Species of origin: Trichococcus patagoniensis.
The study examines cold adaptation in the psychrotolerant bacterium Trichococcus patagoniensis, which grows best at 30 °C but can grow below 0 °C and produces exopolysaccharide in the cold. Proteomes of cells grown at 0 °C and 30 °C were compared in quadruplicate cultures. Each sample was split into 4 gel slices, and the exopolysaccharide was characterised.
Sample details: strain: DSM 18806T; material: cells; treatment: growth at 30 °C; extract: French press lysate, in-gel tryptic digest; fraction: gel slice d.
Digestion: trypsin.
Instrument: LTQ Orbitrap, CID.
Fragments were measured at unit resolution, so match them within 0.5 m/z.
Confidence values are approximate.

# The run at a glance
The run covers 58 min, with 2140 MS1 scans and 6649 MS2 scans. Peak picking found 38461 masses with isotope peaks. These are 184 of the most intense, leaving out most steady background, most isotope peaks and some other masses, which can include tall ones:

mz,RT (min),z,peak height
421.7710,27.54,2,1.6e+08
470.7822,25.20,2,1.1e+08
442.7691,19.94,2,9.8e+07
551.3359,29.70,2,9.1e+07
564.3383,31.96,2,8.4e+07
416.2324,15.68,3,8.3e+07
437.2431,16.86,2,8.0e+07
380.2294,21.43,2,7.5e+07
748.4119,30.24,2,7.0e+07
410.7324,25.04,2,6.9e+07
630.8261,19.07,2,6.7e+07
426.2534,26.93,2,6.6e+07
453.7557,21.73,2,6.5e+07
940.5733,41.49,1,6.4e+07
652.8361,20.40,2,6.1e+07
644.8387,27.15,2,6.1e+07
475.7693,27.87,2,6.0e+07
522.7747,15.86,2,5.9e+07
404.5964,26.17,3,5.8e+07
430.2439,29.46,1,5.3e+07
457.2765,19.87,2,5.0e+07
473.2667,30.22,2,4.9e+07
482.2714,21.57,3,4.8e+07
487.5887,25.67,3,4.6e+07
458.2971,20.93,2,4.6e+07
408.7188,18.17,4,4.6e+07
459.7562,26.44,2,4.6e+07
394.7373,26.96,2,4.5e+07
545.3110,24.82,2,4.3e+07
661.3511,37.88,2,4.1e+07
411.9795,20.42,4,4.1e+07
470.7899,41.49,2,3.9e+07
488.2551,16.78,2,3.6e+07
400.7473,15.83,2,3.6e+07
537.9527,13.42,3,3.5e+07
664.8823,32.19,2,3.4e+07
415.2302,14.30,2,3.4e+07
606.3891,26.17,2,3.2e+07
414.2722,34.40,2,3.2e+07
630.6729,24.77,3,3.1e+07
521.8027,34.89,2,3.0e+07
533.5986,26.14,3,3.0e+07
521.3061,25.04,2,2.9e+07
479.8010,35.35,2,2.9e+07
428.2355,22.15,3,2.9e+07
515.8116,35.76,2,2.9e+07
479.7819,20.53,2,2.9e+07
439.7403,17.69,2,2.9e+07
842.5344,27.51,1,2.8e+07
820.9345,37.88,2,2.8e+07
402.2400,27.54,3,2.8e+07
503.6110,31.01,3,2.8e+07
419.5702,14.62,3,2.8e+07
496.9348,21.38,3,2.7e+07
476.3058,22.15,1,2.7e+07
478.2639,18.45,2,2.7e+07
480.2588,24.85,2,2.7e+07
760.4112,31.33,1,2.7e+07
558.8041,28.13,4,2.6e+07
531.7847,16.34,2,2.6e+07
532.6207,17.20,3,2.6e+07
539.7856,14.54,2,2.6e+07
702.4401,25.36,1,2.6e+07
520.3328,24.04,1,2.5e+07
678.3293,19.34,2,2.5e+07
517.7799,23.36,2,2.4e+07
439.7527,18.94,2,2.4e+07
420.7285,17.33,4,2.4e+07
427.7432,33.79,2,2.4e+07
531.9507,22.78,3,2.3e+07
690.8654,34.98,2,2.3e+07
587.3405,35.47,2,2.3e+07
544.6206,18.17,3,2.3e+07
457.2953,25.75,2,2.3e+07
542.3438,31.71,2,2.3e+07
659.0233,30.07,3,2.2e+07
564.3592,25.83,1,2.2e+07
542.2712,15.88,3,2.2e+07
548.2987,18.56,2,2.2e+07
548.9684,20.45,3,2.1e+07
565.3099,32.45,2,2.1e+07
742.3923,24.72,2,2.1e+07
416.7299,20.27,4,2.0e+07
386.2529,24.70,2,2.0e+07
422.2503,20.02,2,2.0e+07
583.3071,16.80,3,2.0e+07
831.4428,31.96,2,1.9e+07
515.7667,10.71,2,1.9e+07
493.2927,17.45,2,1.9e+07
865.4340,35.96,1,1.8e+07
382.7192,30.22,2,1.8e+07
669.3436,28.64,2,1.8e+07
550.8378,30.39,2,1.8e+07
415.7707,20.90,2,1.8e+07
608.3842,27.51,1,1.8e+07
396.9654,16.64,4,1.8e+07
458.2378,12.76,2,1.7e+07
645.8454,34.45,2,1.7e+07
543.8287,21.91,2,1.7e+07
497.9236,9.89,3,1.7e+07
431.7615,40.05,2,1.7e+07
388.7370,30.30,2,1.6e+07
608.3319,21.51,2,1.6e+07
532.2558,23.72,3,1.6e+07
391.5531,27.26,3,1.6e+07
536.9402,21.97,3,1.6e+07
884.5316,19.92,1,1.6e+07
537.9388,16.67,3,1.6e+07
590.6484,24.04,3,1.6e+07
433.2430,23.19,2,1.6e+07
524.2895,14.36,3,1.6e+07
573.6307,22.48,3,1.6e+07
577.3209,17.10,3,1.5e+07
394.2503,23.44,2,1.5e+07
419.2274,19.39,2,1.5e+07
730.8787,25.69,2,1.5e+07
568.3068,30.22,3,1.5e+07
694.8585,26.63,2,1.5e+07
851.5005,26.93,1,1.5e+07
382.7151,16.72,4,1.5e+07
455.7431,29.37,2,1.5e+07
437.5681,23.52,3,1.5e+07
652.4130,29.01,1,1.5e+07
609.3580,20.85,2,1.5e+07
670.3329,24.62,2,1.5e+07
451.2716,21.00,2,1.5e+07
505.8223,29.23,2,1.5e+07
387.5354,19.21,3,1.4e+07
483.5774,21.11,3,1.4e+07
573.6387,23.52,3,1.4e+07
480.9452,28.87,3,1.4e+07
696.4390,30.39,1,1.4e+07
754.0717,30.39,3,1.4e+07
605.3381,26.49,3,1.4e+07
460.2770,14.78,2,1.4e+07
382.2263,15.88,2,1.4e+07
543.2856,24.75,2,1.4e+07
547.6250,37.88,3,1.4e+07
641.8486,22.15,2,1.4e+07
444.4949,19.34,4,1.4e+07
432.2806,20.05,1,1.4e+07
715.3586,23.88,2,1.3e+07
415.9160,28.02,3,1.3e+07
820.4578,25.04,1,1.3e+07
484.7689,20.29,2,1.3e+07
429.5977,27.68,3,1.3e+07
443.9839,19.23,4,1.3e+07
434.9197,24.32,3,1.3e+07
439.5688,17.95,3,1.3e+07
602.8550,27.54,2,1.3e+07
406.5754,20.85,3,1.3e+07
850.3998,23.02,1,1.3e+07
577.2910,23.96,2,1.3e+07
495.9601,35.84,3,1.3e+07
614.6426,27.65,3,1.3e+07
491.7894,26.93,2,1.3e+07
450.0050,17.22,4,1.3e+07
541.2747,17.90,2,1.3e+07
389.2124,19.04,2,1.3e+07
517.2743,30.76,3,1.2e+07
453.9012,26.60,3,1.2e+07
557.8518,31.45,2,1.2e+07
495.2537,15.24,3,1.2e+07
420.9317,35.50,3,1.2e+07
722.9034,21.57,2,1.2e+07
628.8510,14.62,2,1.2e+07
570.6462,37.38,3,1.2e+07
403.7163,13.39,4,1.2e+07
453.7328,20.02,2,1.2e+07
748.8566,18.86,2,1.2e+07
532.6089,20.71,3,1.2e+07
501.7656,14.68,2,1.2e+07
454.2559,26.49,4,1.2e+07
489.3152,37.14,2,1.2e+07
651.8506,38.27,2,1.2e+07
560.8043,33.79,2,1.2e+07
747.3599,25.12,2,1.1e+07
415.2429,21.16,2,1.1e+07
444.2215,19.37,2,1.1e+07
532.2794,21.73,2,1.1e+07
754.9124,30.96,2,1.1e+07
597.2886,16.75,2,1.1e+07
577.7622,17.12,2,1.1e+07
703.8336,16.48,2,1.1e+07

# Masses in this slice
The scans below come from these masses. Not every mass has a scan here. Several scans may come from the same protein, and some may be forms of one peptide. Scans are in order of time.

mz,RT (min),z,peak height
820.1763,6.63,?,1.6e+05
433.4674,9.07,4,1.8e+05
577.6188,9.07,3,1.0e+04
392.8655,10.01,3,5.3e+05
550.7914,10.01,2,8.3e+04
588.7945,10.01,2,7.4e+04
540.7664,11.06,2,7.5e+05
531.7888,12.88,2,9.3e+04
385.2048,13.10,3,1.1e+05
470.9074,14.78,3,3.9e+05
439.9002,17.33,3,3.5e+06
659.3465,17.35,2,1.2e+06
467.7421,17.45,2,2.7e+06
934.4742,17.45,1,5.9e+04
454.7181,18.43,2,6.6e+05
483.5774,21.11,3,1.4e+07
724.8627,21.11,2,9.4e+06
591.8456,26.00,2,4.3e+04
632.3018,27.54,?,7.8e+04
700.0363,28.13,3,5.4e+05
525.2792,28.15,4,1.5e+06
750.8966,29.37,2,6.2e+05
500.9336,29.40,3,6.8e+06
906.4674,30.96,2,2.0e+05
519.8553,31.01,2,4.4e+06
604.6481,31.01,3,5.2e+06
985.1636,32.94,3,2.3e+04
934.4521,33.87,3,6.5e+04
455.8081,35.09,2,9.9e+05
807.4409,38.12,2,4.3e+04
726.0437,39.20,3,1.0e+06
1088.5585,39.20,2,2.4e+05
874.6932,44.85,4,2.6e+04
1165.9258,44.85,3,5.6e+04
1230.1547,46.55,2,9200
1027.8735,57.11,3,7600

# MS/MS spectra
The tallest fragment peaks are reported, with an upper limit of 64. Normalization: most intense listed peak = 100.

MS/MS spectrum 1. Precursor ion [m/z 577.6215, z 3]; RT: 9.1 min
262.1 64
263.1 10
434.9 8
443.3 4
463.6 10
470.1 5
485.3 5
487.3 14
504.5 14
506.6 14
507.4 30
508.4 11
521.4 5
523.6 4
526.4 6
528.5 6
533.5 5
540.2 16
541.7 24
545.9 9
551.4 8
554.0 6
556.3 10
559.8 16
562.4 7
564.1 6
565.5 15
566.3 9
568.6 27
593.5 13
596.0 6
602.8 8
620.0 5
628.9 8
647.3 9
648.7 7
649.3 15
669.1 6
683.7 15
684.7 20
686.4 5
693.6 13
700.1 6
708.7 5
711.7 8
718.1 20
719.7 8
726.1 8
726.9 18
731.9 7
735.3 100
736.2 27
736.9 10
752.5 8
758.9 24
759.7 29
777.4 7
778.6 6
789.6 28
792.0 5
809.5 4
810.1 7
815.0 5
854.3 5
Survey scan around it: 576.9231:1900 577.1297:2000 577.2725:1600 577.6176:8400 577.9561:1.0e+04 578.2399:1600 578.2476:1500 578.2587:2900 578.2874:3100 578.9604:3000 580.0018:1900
Potential peptides:
1. LTMEKDVHKNASDSR, 0.99
Interpreted peaks: [(262.1, "y2"), (507.4, "y9(2+)"), (540.2, "y14(3+)"), (541.7, "b9(2+)"), (628.9, "y11(2+)"), (649.3, "y6"), (693.6, "y12(2+)"), (735.3, "b13(2+)"), (758.9, "y13(2+)"), (777.4, "y7"), (809.5, "y14(2+)")]

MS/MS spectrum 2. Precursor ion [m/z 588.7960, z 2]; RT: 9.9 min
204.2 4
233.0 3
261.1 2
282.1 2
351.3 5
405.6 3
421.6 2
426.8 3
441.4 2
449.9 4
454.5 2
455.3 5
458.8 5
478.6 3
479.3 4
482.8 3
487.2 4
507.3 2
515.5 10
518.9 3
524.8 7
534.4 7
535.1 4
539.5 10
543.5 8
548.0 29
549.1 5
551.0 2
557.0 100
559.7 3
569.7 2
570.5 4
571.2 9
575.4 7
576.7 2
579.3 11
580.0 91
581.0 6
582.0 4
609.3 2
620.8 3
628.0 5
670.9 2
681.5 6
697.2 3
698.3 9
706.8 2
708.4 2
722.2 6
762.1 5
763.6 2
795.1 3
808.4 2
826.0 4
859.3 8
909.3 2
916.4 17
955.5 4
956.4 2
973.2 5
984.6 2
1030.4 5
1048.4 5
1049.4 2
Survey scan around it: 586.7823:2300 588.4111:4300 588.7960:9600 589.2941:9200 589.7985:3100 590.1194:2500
Potential peptides:
1. M(ox)LGHNEKFGK, 0.99
Interpreted peaks: [(204.2, "y2"), (233.0, "a2"), (261.1, "b2"), (351.3, "y3"), (455.3, "b4"), (479.3, "y4"), (515.5, "y9(2+)"), (580.0, "prec-18(2+)"), (698.3, "b6"), (722.2, "y6"), (808.4, "b7-18"), (859.3, "y7"), (916.4, "y8"), (955.5, "b8-18"), (1030.4, "b9")]

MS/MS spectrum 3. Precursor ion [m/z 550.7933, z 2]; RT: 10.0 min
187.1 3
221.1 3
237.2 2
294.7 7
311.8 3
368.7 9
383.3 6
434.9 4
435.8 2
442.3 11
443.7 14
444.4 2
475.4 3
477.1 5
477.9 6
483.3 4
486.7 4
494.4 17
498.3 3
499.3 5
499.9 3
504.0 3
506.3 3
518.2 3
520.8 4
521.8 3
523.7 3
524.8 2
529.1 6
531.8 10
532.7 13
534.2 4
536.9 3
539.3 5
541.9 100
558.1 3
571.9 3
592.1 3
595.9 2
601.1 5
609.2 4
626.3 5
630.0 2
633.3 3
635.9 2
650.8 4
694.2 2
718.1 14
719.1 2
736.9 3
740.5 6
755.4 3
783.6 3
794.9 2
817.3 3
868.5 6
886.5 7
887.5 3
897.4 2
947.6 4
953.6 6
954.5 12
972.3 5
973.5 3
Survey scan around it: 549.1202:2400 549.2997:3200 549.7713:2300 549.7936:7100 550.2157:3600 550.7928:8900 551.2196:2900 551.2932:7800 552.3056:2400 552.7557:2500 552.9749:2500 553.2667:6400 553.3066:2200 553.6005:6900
Potential peptides:
1. LTMEKDVHK, 0.99
Interpreted peaks: [(187.1, "a2"), (383.3, "y3"), (443.7, "y7(2+)"), (494.4, "y8(2+)"), (498.3, "y4"), (541.9, "prec-18(2+)"), (626.3, "y5"), (755.4, "y6"), (817.3, "b7"), (886.5, "y7"), (887.5, "y7 13C"), (954.5, "b8")]

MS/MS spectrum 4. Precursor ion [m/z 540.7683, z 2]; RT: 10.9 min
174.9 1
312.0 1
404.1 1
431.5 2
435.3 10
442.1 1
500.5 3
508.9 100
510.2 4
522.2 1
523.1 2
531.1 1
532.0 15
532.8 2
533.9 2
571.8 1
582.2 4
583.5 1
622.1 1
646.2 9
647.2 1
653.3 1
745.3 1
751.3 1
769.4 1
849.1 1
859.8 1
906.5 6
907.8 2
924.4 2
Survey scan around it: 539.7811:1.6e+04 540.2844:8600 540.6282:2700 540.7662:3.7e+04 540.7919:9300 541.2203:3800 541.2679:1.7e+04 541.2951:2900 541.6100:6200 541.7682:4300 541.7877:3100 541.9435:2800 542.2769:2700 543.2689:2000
Potential peptides:
1. RYDM(ox)APVGR, 0.99
Interpreted peaks: [(435.3, "b3"), (532.0, "prec-18(2+)"), (582.2, "b4"), (646.2, "y6"), (647.2, "y6 13C"), (924.4, "y8")]

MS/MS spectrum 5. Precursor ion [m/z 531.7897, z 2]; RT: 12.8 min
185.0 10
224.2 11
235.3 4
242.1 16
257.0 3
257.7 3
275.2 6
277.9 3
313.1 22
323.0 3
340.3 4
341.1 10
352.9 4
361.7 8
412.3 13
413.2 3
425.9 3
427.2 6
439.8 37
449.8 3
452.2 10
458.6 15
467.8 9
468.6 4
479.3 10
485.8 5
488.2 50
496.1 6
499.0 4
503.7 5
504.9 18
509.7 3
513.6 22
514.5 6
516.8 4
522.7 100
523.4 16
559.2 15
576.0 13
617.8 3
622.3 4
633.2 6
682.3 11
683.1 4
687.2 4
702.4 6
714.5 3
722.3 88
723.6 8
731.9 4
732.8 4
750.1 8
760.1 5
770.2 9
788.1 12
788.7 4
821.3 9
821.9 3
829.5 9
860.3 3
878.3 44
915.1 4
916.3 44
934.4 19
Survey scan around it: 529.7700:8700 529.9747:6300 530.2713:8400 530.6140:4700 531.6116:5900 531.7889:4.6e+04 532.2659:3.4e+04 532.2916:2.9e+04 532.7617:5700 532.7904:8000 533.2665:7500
Potential peptides:
1. SPGVYFHKK, 0.99
Interpreted peaks: [(185.0, "b2"), (242.1, "b3"), (257.0, "y2-18"), (275.2, "y2"), (341.1, "b4"), (361.7, "y5(2+)"), (412.3, "y3"), (413.2, "y3 13C"), (439.8, "y7(2+)"), (458.6, "b8(2+)"), (488.2, "y8(2+)"), (522.7, "prec-18(2+)"), (559.2, "y4"), (633.2, "b6-18"), (722.3, "y5"), (770.2, "b7-18"), (788.1, "b7"), (821.3, "y6"), (878.3, "y7"), (916.3, "b8")]

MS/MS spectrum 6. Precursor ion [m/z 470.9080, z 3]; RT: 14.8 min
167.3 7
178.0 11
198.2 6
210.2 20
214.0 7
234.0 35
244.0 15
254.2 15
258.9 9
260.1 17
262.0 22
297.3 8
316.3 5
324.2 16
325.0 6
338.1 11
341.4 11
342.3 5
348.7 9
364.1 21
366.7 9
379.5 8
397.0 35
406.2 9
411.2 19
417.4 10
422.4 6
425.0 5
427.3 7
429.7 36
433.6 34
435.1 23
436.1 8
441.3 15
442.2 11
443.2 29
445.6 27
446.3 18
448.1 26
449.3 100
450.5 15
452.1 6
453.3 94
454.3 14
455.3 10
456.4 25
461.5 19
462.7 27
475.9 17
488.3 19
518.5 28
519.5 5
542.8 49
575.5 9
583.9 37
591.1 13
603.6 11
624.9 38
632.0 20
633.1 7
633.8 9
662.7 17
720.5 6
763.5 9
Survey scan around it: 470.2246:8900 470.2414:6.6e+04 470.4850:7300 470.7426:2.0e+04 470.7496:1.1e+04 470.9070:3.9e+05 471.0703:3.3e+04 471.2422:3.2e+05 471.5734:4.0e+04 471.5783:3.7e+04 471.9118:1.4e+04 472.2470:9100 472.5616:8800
Potential peptides:
1. SRLVSMTDM(ox)LNK, 0.55
2. SRLVSM(ox)TDMLNK, 0.35
Localization is not certain.
Interpreted peaks for the first candidate: [(244.0, "b2"), (456.4, "b4"), (662.7, "y11(2+)")]

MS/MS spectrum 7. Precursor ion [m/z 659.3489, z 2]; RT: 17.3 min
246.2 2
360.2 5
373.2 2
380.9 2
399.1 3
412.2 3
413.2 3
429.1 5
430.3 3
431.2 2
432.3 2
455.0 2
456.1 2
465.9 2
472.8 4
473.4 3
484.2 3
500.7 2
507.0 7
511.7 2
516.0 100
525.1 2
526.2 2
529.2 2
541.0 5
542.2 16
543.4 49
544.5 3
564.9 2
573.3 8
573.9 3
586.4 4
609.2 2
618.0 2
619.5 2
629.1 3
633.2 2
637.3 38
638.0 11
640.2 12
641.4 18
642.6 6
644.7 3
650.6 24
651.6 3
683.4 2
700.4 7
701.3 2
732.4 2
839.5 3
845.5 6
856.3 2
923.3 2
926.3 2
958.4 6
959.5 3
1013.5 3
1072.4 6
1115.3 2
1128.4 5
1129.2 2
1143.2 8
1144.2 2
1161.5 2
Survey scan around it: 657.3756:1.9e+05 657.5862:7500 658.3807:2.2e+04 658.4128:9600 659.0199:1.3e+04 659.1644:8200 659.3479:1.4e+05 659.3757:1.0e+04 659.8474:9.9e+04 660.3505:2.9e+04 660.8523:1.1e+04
Potential peptides:
1. TADSSRNLLNAR, 0.99
Interpreted peaks: [(360.2, "y3"), (456.1, "y4-17"), (473.4, "y4"), (516.0, "y9(2+)"), (573.3, "y10(2+)"), (586.4, "y5"), (650.6, "prec-18(2+)"), (700.4, "y6"), (701.3, "y6 13C"), (732.4, "b7"), (839.5, "y7-17"), (845.5, "b8"), (856.3, "y7"), (958.4, "b9"), (959.5, "b9 13C"), (1013.5, "y9-17"), (1072.4, "b10"), (1143.2, "b11"), (1144.2, "b11 13C")]

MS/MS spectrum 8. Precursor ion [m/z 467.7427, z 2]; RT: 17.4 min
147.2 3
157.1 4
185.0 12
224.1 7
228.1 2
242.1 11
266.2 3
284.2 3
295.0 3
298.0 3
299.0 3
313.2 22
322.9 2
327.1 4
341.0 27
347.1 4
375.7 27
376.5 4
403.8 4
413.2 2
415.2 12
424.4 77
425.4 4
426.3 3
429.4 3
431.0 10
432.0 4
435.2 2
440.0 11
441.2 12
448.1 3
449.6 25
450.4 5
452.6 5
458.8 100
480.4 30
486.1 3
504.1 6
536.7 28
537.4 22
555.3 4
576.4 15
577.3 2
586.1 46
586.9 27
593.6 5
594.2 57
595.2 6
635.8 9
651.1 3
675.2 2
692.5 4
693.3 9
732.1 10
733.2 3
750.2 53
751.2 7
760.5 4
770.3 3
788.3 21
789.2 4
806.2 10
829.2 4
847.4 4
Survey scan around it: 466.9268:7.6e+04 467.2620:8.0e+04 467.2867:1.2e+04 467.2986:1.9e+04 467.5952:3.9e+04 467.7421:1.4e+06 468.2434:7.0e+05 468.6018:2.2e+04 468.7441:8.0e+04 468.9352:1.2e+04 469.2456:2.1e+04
Relative to scan 5, this peptide measures about 128.09 Da lighter. Recurring here: scan 5's b2, b3, b4 and b7. Shifted by that mass: scan 5's y3 to 284.2 (y2 here), y4 to 431.0 (y3 here), y5 to 594.2 (y4 here), y6 to 693.3 (y5 here), y7 to 750.2 (y6 here).
Potential peptides:
1. SPGVYFHK, 0.99
Interpreted peaks: [(157.1, "a2"), (185.0, "b2"), (224.1, "b3-18"), (242.1, "b3"), (284.2, "y2"), (341.0, "b4"), (347.1, "y5(2+)"), (375.7, "y6(2+)"), (413.2, "y3-18"), (424.4, "y7(2+)"), (431.0, "y3"), (432.0, "y3 13C"), (458.8, "prec-18(2+)"), (486.1, "b5-18"), (504.1, "b5"), (594.2, "y4"), (595.2, "y4 13C"), (693.3, "y5"), (750.2, "y6"), (751.2, "y6 13C"), (770.3, "b7-18"), (788.3, "b7"), (789.2, "b7 13C"), (847.4, "y7")]

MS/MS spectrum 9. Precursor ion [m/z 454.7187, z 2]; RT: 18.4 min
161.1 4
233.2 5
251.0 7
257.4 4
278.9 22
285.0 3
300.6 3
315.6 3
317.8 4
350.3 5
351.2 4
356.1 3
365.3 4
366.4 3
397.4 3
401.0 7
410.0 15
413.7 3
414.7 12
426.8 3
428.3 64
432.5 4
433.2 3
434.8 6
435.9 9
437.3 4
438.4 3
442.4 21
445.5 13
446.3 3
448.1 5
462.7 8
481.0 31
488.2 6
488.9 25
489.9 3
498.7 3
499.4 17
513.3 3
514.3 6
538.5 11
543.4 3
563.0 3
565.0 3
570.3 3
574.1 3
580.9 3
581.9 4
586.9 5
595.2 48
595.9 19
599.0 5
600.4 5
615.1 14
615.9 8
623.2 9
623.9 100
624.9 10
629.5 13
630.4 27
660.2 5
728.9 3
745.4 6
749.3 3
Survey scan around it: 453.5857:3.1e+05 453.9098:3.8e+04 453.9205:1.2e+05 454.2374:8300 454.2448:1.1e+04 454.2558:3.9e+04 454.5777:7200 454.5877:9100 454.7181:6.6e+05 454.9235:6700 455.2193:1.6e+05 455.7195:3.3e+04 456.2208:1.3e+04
Potential peptides:
1. YDMAPVGR, 0.95
Interpreted peaks: [(251.0, "a2"), (278.9, "b2"), (410.0, "b3"), (428.3, "y4"), (445.5, "prec-18(2+)"), (481.0, "b4"), (499.4, "y5"), (630.4, "y6"), (745.4, "y7")]

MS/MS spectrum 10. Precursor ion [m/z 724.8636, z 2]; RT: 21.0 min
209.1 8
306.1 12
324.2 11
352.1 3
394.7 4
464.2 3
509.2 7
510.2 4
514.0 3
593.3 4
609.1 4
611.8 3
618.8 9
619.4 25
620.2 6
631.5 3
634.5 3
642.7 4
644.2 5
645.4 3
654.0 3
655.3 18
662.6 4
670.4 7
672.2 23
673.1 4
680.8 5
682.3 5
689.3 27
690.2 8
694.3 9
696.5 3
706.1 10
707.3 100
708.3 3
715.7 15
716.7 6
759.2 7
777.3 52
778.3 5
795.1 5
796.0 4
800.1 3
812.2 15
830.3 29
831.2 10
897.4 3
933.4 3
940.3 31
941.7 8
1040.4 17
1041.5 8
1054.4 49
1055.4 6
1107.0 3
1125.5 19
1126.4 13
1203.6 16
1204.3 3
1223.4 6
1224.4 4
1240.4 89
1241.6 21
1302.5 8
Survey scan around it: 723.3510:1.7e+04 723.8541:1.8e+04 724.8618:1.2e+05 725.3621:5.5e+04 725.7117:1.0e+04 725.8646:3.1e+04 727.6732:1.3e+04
Potential peptides:
1. AHDANYSAPIYVK, 0.99
Interpreted peaks: [(209.1, "b2"), (306.1, "b3-18"), (324.2, "b3"), (509.2, "b5"), (619.4, "y5"), (620.2, "y5 13C"), (644.2, "a6"), (655.3, "b6-17"), (672.2, "b6"), (673.1, "b6 13C"), (689.3, "y12(2+)"), (715.7, "prec-18(2+)"), (759.2, "b7"), (777.3, "y7"), (778.3, "y7 13C"), (812.2, "b8-18"), (830.3, "b8"), (831.2, "b8 13C"), (940.3, "y8"), (1040.4, "b10"), (1041.5, "b10 13C"), (1054.4, "y9"), (1055.4, "y9 13C"), (1125.5, "y10"), (1126.4, "y10 13C"), (1203.6, "b11"), (1240.4, "y11"), (1241.6, "y11 13C"), (1302.5, "b12")]

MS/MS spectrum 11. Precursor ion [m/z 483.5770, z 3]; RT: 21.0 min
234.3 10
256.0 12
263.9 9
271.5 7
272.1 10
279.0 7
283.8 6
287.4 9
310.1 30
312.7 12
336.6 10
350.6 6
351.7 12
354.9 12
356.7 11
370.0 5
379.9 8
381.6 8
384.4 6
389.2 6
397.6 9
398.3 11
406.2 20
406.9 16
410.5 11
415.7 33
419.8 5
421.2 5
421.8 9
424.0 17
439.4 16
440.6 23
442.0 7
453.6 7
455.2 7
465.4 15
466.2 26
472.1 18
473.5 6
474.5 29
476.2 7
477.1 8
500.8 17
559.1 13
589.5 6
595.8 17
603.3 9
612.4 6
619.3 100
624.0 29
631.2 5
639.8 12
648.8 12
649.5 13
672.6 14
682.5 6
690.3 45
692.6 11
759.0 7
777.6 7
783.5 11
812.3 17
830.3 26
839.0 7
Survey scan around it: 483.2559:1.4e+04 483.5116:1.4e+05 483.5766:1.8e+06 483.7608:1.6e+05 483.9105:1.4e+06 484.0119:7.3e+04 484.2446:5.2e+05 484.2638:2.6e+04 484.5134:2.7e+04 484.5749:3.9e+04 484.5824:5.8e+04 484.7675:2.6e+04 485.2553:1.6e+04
Same neutral mass as scan 10, at another charge and at about the same time. The peaks in common include scan 10's b8, y5 and y7.
Potential peptides:
1. AHDANYSAPIYVK, 0.85
Interpreted peaks: [(310.1, "y5(2+)"), (336.6, "b6(2+)"), (389.2, "y7(2+)"), (415.7, "b8(2+)"), (619.3, "y5"), (690.3, "y6"), (777.6, "y7"), (830.3, "b8")]

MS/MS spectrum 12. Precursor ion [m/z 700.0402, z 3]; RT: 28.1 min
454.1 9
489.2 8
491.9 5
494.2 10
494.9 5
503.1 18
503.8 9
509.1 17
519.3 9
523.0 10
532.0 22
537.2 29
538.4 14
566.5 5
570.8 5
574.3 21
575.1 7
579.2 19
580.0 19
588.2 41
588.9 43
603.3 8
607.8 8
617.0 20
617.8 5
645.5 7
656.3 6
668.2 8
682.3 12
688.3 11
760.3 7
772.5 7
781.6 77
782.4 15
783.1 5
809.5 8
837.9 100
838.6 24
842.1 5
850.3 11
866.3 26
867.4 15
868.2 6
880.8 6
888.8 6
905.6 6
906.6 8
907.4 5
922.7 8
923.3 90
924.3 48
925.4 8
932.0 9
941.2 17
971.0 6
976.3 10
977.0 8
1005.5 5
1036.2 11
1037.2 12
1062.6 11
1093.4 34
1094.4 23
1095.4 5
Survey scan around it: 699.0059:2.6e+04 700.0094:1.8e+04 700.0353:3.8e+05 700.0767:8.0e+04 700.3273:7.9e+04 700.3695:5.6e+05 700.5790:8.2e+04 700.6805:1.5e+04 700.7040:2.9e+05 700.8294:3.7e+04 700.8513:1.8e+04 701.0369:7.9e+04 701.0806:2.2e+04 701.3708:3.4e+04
Potential peptides:
1. GTKIHPGTNVGIGGDDTLFAK, 0.99
Interpreted peaks: [(494.2, "b10-18(2+)"), (503.1, "b10(2+)"), (537.2, "b5"), (579.2, "y5"), (588.2, "b12(2+)"), (607.8, "b13-18(2+)"), (617.0, "b13(2+)"), (760.3, "b16(2+)"), (781.6, "y16(2+)"), (866.3, "y8"), (906.6, "y18(2+)"), (923.3, "y9"), (924.3, "y9 13C"), (932.0, "b19-18(2+)"), (941.2, "b19(2+)"), (976.3, "b20(2+)"), (1005.5, "b10"), (1062.6, "b11"), (1093.4, "y11"), (1094.4, "y11 13C")]

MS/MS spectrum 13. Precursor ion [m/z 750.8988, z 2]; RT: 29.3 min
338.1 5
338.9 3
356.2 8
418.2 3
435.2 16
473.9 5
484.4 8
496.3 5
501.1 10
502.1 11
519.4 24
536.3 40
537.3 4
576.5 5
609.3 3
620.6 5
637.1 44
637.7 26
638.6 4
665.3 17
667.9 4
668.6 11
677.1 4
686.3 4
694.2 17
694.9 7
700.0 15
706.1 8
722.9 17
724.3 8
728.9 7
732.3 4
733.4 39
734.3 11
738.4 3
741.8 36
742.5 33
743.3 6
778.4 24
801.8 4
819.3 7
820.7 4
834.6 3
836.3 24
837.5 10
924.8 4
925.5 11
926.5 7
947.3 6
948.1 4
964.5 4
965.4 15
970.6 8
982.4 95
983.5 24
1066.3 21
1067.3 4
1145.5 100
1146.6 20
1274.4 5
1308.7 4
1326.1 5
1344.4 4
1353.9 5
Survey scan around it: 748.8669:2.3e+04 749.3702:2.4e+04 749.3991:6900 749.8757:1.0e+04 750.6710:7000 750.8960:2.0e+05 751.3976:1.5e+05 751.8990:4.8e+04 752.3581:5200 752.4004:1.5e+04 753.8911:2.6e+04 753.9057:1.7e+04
Potential peptides:
1. INKYGFIETPYR, 0.99
Interpreted peaks: [(356.2, "b3"), (418.2, "y3-17"), (435.2, "y3"), (501.1, "b4-18"), (502.1, "b4-17"), (519.4, "b4"), (536.3, "y4"), (537.3, "y4 13C"), (637.1, "y10(2+)"), (665.3, "y5"), (694.2, "y11(2+)"), (706.1, "b6-17"), (741.8, "prec-18(2+)"), (778.4, "y6"), (819.3, "b7-17"), (836.3, "b7"), (925.5, "y7"), (926.5, "y7 13C"), (947.3, "b8-18"), (948.1, "b8-18 13C"), (964.5, "y8-18"), (965.4, "b8"), (982.4, "y8"), (983.5, "y8 13C"), (1066.3, "b9"), (1067.3, "b9 13C"), (1145.5, "y9"), (1146.6, "y9 13C"), (1308.7, "b11-18")]

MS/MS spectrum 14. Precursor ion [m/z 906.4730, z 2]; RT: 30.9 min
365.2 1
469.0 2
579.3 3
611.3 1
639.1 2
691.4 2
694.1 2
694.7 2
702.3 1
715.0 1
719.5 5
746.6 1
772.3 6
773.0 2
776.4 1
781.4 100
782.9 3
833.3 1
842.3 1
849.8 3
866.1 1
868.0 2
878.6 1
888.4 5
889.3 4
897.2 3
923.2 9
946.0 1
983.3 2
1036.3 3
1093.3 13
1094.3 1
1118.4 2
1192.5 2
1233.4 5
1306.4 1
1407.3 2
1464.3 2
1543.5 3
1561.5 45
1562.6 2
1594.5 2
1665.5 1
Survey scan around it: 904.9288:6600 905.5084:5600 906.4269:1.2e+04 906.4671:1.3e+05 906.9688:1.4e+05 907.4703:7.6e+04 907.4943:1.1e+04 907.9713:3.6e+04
Against scan 12, this peptide measures about 286.17 Da lighter. The peaks in common include scan 12's y5, y9, y11 and y16(2+).
Potential peptides:
1. IHPGTNVGIGGDDTLFAK, 0.99
Interpreted peaks: [(579.3, "y5"), (772.3, "y16-18(2+)"), (781.4, "y16(2+)"), (849.8, "y17(2+)"), (897.2, "prec-18(2+)"), (923.2, "y9"), (1036.3, "y10"), (1093.3, "y11"), (1094.3, "y11 13C"), (1118.4, "b12"), (1192.5, "y12"), (1233.4, "b13"), (1407.3, "y14"), (1543.5, "y16-18"), (1561.5, "y16"), (1562.6, "y16 13C")]

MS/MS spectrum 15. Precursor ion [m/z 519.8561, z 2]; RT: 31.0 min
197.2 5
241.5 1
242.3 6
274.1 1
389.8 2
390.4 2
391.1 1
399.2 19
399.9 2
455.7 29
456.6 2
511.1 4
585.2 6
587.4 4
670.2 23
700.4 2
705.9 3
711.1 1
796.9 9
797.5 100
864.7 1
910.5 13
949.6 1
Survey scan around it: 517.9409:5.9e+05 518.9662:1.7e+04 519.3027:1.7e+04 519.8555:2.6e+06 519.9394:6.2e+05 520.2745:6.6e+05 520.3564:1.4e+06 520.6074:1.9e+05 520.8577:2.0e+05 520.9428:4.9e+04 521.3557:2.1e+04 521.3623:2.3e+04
Potential peptides:
1. KIPLTVLVR, 0.99
Interpreted peaks: [(242.3, "b2"), (274.1, "y2"), (390.4, "y7-18(2+)"), (399.2, "y7(2+)"), (455.7, "y8(2+)"), (511.1, "prec-18(2+)"), (587.4, "y5"), (797.5, "y7"), (910.5, "y8")]

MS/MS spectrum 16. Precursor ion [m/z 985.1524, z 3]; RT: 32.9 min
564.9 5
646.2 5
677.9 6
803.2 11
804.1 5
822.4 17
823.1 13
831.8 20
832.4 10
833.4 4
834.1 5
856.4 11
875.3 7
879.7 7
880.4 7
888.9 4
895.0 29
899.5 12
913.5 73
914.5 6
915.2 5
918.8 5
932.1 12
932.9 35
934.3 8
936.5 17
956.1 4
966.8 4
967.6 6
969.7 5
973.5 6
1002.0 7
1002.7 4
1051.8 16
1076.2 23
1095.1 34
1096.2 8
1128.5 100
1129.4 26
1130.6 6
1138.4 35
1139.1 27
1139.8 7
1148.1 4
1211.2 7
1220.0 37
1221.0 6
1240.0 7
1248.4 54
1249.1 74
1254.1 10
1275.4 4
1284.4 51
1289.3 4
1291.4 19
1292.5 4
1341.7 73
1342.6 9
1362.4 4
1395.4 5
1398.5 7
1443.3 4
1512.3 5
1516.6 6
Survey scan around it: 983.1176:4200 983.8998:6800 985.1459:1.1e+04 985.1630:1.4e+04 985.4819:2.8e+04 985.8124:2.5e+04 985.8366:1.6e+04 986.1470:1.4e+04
Potential peptides:
1. SAIDAGYSSVMIDKSHYPIDENIAQTK, 0.99
Interpreted peaks: [(646.2, "y11(2+)"), (803.2, "y7"), (804.1, "y7 13C"), (822.4, "y14(2+)"), (823.1, "b16-18(2+) or b16-17(2+)"), (831.8, "b16(2+)"), (834.1, "b9-18"), (856.4, "y23(3+)"), (895.0, "y24(3+)"), (913.5, "b17(2+)"), (936.5, "y16(2+) or b26(3+)"), (1002.0, "y17(2+)"), (1051.8, "y18(2+)"), (1076.2, "b20(2+)"), (1095.1, "y19(2+)"), (1128.5, "y10"), (1129.4, "y10 13C"), (1138.4, "y20(2+)"), (1220.0, "y21(2+)"), (1249.1, "y22(2+)"), (1254.1, "b23(2+)"), (1284.4, "y23(2+)"), (1291.4, "y11"), (1341.7, "y24(2+)")]

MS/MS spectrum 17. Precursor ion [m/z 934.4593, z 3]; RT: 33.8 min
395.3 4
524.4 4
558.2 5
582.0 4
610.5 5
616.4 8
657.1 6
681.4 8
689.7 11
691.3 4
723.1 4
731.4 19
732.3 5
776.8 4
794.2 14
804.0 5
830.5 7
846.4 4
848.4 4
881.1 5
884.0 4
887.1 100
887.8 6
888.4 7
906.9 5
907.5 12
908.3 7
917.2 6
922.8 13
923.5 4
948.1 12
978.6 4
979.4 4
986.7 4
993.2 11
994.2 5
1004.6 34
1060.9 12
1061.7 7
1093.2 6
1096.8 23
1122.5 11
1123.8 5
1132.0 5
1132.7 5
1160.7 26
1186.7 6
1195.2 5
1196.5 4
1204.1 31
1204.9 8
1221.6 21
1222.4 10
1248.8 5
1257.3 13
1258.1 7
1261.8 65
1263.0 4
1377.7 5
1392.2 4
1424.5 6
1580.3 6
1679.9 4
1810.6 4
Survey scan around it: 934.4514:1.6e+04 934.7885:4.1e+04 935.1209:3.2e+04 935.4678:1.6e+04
Potential peptides:
1. AAHDSGAALLC(cam)QNDGVVEYVDAKEIR, 0.99
Interpreted peaks: [(395.3, "b4"), (616.4, "y5"), (681.4, "b8"), (689.7, "y12(2+)"), (731.4, "y6"), (732.3, "y6 13C"), (794.2, "b9"), (804.0, "y14(2+)"), (830.5, "y7"), (887.1, "y24(3+)"), (907.5, "b10"), (948.1, "y16(2+)"), (986.7, "b19(2+)"), (993.2, "y8"), (994.2, "y8 13C"), (1004.6, "y17(2+)"), (1060.9, "y18(2+)"), (1096.8, "y19(2+)"), (1122.5, "y9"), (1132.0, "y20(2+)"), (1160.7, "y21(2+)"), (1204.1, "y22(2+)"), (1221.6, "y10"), (1222.4, "y10 13C"), (1261.8, "y23(2+)"), (1377.7, "y12"), (1424.5, "b14"), (1679.9, "b17")]

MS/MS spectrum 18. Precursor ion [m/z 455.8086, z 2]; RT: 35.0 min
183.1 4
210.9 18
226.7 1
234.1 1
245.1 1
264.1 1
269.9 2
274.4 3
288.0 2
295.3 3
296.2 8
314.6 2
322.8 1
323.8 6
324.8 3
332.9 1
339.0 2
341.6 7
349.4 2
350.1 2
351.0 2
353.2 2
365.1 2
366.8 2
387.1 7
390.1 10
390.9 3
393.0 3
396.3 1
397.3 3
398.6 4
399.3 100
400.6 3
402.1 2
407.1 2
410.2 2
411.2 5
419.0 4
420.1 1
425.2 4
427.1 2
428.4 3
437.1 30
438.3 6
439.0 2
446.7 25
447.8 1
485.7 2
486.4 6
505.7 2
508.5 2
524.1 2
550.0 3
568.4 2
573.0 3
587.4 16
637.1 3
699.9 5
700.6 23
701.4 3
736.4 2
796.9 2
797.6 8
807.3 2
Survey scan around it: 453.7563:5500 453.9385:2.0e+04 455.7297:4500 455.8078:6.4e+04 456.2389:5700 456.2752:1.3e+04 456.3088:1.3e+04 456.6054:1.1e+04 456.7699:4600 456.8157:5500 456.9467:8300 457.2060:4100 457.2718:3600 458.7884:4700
Against scan 15, this peptide measures about 128.09 Da lighter. Shared peaks include that scan's y5, y7 and y7(2+).
Potential peptides:
1. IPLTVLVR, 0.99
Interpreted peaks: [(183.1, "a2"), (210.9, "b2"), (296.2, "a3"), (387.1, "y3"), (399.3, "y7(2+)"), (425.2, "b4"), (446.7, "prec-18(2+)"), (587.4, "y5"), (700.6, "y6"), (736.4, "b7"), (797.6, "y7")]

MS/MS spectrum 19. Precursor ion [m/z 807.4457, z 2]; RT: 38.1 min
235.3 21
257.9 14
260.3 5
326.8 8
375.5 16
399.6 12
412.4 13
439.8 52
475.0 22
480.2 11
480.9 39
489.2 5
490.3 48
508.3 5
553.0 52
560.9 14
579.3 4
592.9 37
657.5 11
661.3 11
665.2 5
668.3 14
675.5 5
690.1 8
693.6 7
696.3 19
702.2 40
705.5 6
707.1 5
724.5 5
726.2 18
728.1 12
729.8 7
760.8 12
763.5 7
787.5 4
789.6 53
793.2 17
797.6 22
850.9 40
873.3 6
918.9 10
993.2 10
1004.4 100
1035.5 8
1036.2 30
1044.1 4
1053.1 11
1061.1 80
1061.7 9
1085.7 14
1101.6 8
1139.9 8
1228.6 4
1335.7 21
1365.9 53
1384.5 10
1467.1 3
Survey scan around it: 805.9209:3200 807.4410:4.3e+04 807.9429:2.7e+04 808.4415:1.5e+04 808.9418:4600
Potential peptides:
1. VINIIGNSEIADDIK, 0.99
Interpreted peaks: [(326.8, "b3"), (439.8, "b4"), (553.0, "b5"), (560.9, "y5"), (592.9, "b6-17"), (707.1, "b7-17"), (793.2, "b8-18"), (873.3, "y8-17"), (1004.4, "y9"), (1036.2, "b10-17"), (1044.1, "y10-17"), (1053.1, "b10"), (1061.1, "y10")]

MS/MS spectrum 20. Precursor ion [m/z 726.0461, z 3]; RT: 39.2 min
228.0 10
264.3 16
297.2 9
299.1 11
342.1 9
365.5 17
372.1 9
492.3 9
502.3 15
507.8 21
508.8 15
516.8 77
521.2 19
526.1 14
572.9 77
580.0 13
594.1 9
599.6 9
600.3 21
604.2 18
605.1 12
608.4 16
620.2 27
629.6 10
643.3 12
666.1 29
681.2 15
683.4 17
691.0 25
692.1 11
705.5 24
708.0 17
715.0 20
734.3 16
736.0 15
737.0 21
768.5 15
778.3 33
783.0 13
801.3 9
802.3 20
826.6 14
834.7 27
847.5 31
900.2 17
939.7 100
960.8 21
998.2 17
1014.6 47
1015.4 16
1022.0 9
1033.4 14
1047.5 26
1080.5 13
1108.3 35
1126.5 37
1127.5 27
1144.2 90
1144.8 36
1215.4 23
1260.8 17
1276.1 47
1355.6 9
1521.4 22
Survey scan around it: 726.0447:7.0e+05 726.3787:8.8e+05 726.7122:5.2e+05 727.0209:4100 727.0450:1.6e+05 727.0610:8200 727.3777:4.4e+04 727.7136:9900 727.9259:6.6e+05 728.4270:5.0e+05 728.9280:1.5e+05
Potential peptides:
1. QAVPLINPQAPFVGTGM(ox)EYK, 0.99
Interpreted peaks: [(299.1, "b3"), (492.3, "b5-17"), (507.8, "b10-18(2+)"), (516.8, "b10(2+)"), (572.9, "y10(2+)"), (608.4, "y11(2+)"), (643.3, "y5"), (708.0, "b14-18(2+)"), (778.3, "y14(2+)"), (801.3, "y7"), (834.7, "y15(2+)"), (900.2, "y8"), (939.7, "y17(2+)"), (1014.6, "b10-18"), (1047.5, "y9"), (1215.4, "y11")]

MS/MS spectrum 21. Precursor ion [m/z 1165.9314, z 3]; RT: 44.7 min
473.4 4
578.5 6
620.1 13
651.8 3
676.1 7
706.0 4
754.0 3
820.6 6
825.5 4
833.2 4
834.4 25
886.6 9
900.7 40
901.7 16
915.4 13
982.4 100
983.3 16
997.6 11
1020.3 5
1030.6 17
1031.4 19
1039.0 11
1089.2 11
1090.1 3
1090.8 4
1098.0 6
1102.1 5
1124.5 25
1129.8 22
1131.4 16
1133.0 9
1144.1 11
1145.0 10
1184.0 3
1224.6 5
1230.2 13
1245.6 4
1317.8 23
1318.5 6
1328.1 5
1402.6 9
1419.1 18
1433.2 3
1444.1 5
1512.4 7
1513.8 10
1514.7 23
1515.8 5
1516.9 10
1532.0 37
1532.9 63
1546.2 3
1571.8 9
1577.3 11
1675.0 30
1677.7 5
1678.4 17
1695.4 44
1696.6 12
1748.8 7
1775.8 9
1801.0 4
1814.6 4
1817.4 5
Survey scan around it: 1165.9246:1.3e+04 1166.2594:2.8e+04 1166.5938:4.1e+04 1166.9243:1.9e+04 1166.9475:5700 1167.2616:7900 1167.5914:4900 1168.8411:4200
Potential peptides:
1. LTSYLDNGLNQVTLYPSDDGVVTDPVVM(ox)QVVK, 0.90
Interpreted peaks: [(473.4, "y4"), (620.1, "y5"), (900.7, "y17(2+)"), (915.4, "y8"), (982.4, "y18(2+)"), (997.6, "b18(2+)"), (1030.6, "y9 or y19-17(2+)"), (1039.0, "y19(2+)"), (1089.2, "y20(2+)"), (1124.5, "b21-18(2+)"), (1129.8, "y21-18(2+)"), (1131.4, "y10"), (1224.6, "b23-18(2+)"), (1318.5, "b12"), (1402.6, "b13-17 or y26(2+)"), (1512.4, "b28(2+)"), (1514.7, "b14-18"), (1515.8, "b14-18 13C"), (1532.9, "b14"), (1675.0, "b31(2+)"), (1677.7, "b15-18"), (1695.4, "b15"), (1801.0, "y17")]

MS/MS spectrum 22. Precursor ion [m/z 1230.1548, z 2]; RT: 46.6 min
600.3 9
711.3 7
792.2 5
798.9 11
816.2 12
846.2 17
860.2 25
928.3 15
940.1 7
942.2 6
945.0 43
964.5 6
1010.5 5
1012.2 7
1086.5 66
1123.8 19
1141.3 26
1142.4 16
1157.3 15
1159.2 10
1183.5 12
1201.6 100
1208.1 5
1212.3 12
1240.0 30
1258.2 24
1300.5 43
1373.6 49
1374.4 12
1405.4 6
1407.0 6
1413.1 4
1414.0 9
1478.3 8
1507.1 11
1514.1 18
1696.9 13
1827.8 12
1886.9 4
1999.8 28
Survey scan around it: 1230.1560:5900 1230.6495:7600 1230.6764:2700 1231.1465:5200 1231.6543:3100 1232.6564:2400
Potential peptides:
1. LYNQILAETLVDPETGEIIAEK, 0.90
Interpreted peaks: [(816.2, "b7"), (860.2, "y8"), (928.3, "b8-17"), (1086.5, "y10"), (1141.3, "b10-18"), (1159.2, "b10"), (1183.5, "y11-18"), (1201.6, "y11"), (1300.5, "y12"), (1373.6, "b12"), (1827.8, "y17"), (1886.9, "b17"), (1999.8, "b18")]

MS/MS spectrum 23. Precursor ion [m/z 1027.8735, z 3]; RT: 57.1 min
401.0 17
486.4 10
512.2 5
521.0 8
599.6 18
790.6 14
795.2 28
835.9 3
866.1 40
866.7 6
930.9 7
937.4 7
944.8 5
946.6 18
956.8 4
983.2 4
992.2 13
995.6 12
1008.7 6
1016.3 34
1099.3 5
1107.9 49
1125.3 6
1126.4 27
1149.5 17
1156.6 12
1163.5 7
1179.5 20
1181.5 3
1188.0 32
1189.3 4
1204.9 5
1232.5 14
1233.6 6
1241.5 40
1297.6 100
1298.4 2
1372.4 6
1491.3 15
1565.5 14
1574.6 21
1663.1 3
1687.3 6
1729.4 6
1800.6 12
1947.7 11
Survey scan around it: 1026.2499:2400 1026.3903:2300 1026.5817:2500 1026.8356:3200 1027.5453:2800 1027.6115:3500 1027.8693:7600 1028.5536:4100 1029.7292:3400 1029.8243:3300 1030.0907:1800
Potential peptides:
1. ADGFGSFIAPFIGSGPAATFSQNAGLIPLTR as its M+1 isotope, 0.60
Interpreted peaks: [(486.4, "y4"), (795.2, "b8"), (866.1, "b9"), (937.4, "y9-17"), (956.8, "b20(2+)"), (1107.9, "y22(2+)"), (1156.6, "b24(2+)"), (1232.5, "b26-18(2+)"), (1241.5, "b26(2+)"), (1297.6, "b27(2+)"), (1574.6, "b17-18"), (1800.6, "y18")]

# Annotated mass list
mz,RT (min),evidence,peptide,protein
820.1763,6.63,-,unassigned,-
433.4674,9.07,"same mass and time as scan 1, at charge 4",LTMEKDVHKNASDSR,rpoB
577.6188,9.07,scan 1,LTMEKDVHKNASDSR,rpoB
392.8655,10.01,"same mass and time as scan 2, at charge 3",M(ox)LGHNEKFGK,rpoB
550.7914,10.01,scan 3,LTMEKDVHK,rpoB
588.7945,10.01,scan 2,M(ox)LGHNEKFGK,rpoB
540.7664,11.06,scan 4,RYDM(ox)APVGR,rpoB
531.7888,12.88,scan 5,SPGVYFHKK,rpoB
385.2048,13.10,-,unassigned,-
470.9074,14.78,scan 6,SRLVSMTDM(ox)LNK (site uncertain),Fructose-bisphosphate aldolase (A0A2T5IF45)
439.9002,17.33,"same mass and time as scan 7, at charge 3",TADSSRNLLNAR,rpoB
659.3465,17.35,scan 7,TADSSRNLLNAR,rpoB
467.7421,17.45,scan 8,SPGVYFHK,rpoB
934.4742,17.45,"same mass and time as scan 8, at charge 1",SPGVYFHK,rpoB
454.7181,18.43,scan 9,YDMAPVGR,rpoB
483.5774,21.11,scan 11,AHDANYSAPIYVK,rpoB
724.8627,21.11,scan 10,AHDANYSAPIYVK,rpoB
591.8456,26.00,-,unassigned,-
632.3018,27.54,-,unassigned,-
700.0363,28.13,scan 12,GTKIHPGTNVGIGGDDTLFAK,rpmA
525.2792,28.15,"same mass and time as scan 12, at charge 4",GTKIHPGTNVGIGGDDTLFAK,rpmA
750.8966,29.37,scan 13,INKYGFIETPYR,rpoB
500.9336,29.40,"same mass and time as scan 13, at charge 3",INKYGFIETPYR,rpoB
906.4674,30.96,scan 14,IHPGTNVGIGGDDTLFAK,rpmA
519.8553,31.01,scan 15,KIPLTVLVR,rpoB
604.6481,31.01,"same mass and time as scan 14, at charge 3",IHPGTNVGIGGDDTLFAK,rpmA
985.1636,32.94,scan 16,SAIDAGYSSVMIDKSHYPIDENIAQTK,Fructose-bisphosphate aldolase (A0A2T5IF45)
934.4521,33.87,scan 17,AAHDSGAALLC(cam)QNDGVVEYVDAKEIR,rpoB
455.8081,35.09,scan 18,IPLTVLVR,rpoB
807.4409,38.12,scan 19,VINIIGNSEIADDIK,rpoB
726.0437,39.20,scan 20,QAVPLINPQAPFVGTGM(ox)EYK,rpoB
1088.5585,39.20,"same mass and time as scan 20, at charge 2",QAVPLINPQAPFVGTGM(ox)EYK,rpoB
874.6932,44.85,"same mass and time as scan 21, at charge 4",LTSYLDNGLNQVTLYPSDDGVVTDPVVM(ox)QVVK,rpoB
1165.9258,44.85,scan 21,LTSYLDNGLNQVTLYPSDDGVVTDPVVM(ox)QVVK,rpoB
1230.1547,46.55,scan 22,LYNQILAETLVDPETGEIIAEK,rpoB
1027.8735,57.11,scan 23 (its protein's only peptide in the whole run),ADGFGSFIAPFIGSGPAATFSQNAGLIPLTR as its M+1 isotope (uncertain),"NCS2 family nucleobase:cation symporter-2 (A0A2T5IDS2), if the peptide is right (rests on one peptide)"

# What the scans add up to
- Scans 1, 2, 3, 4, 5, 7, 8, 9, 10, 11, 13, 15, 17, 18, 19, 20, 21 and 22: 17 peptides of DNA-directed RNA polymerase subunit beta (rpoB, A0A2T5IJE2). These scans cover residues 1-10, 83-95, 141-149, 189-197, 219-233, 252-263, 269-277, 290-311, 323-354, 364-378, 541-552 and 650-695 of its 1175 residues.
- Scans 6 and 16: 2 peptides of Fructose-bisphosphate aldolase (C8U37_11733, A0A2T5IF45). These scans cover residues 2-13 and 96-122 of its 285 residues.
- Scans 12 and 14: 2 peptides of Large ribosomal subunit protein bL27 (rpmA, A0A2T5IR69). These scans cover residues 50-70 of its 94 residues.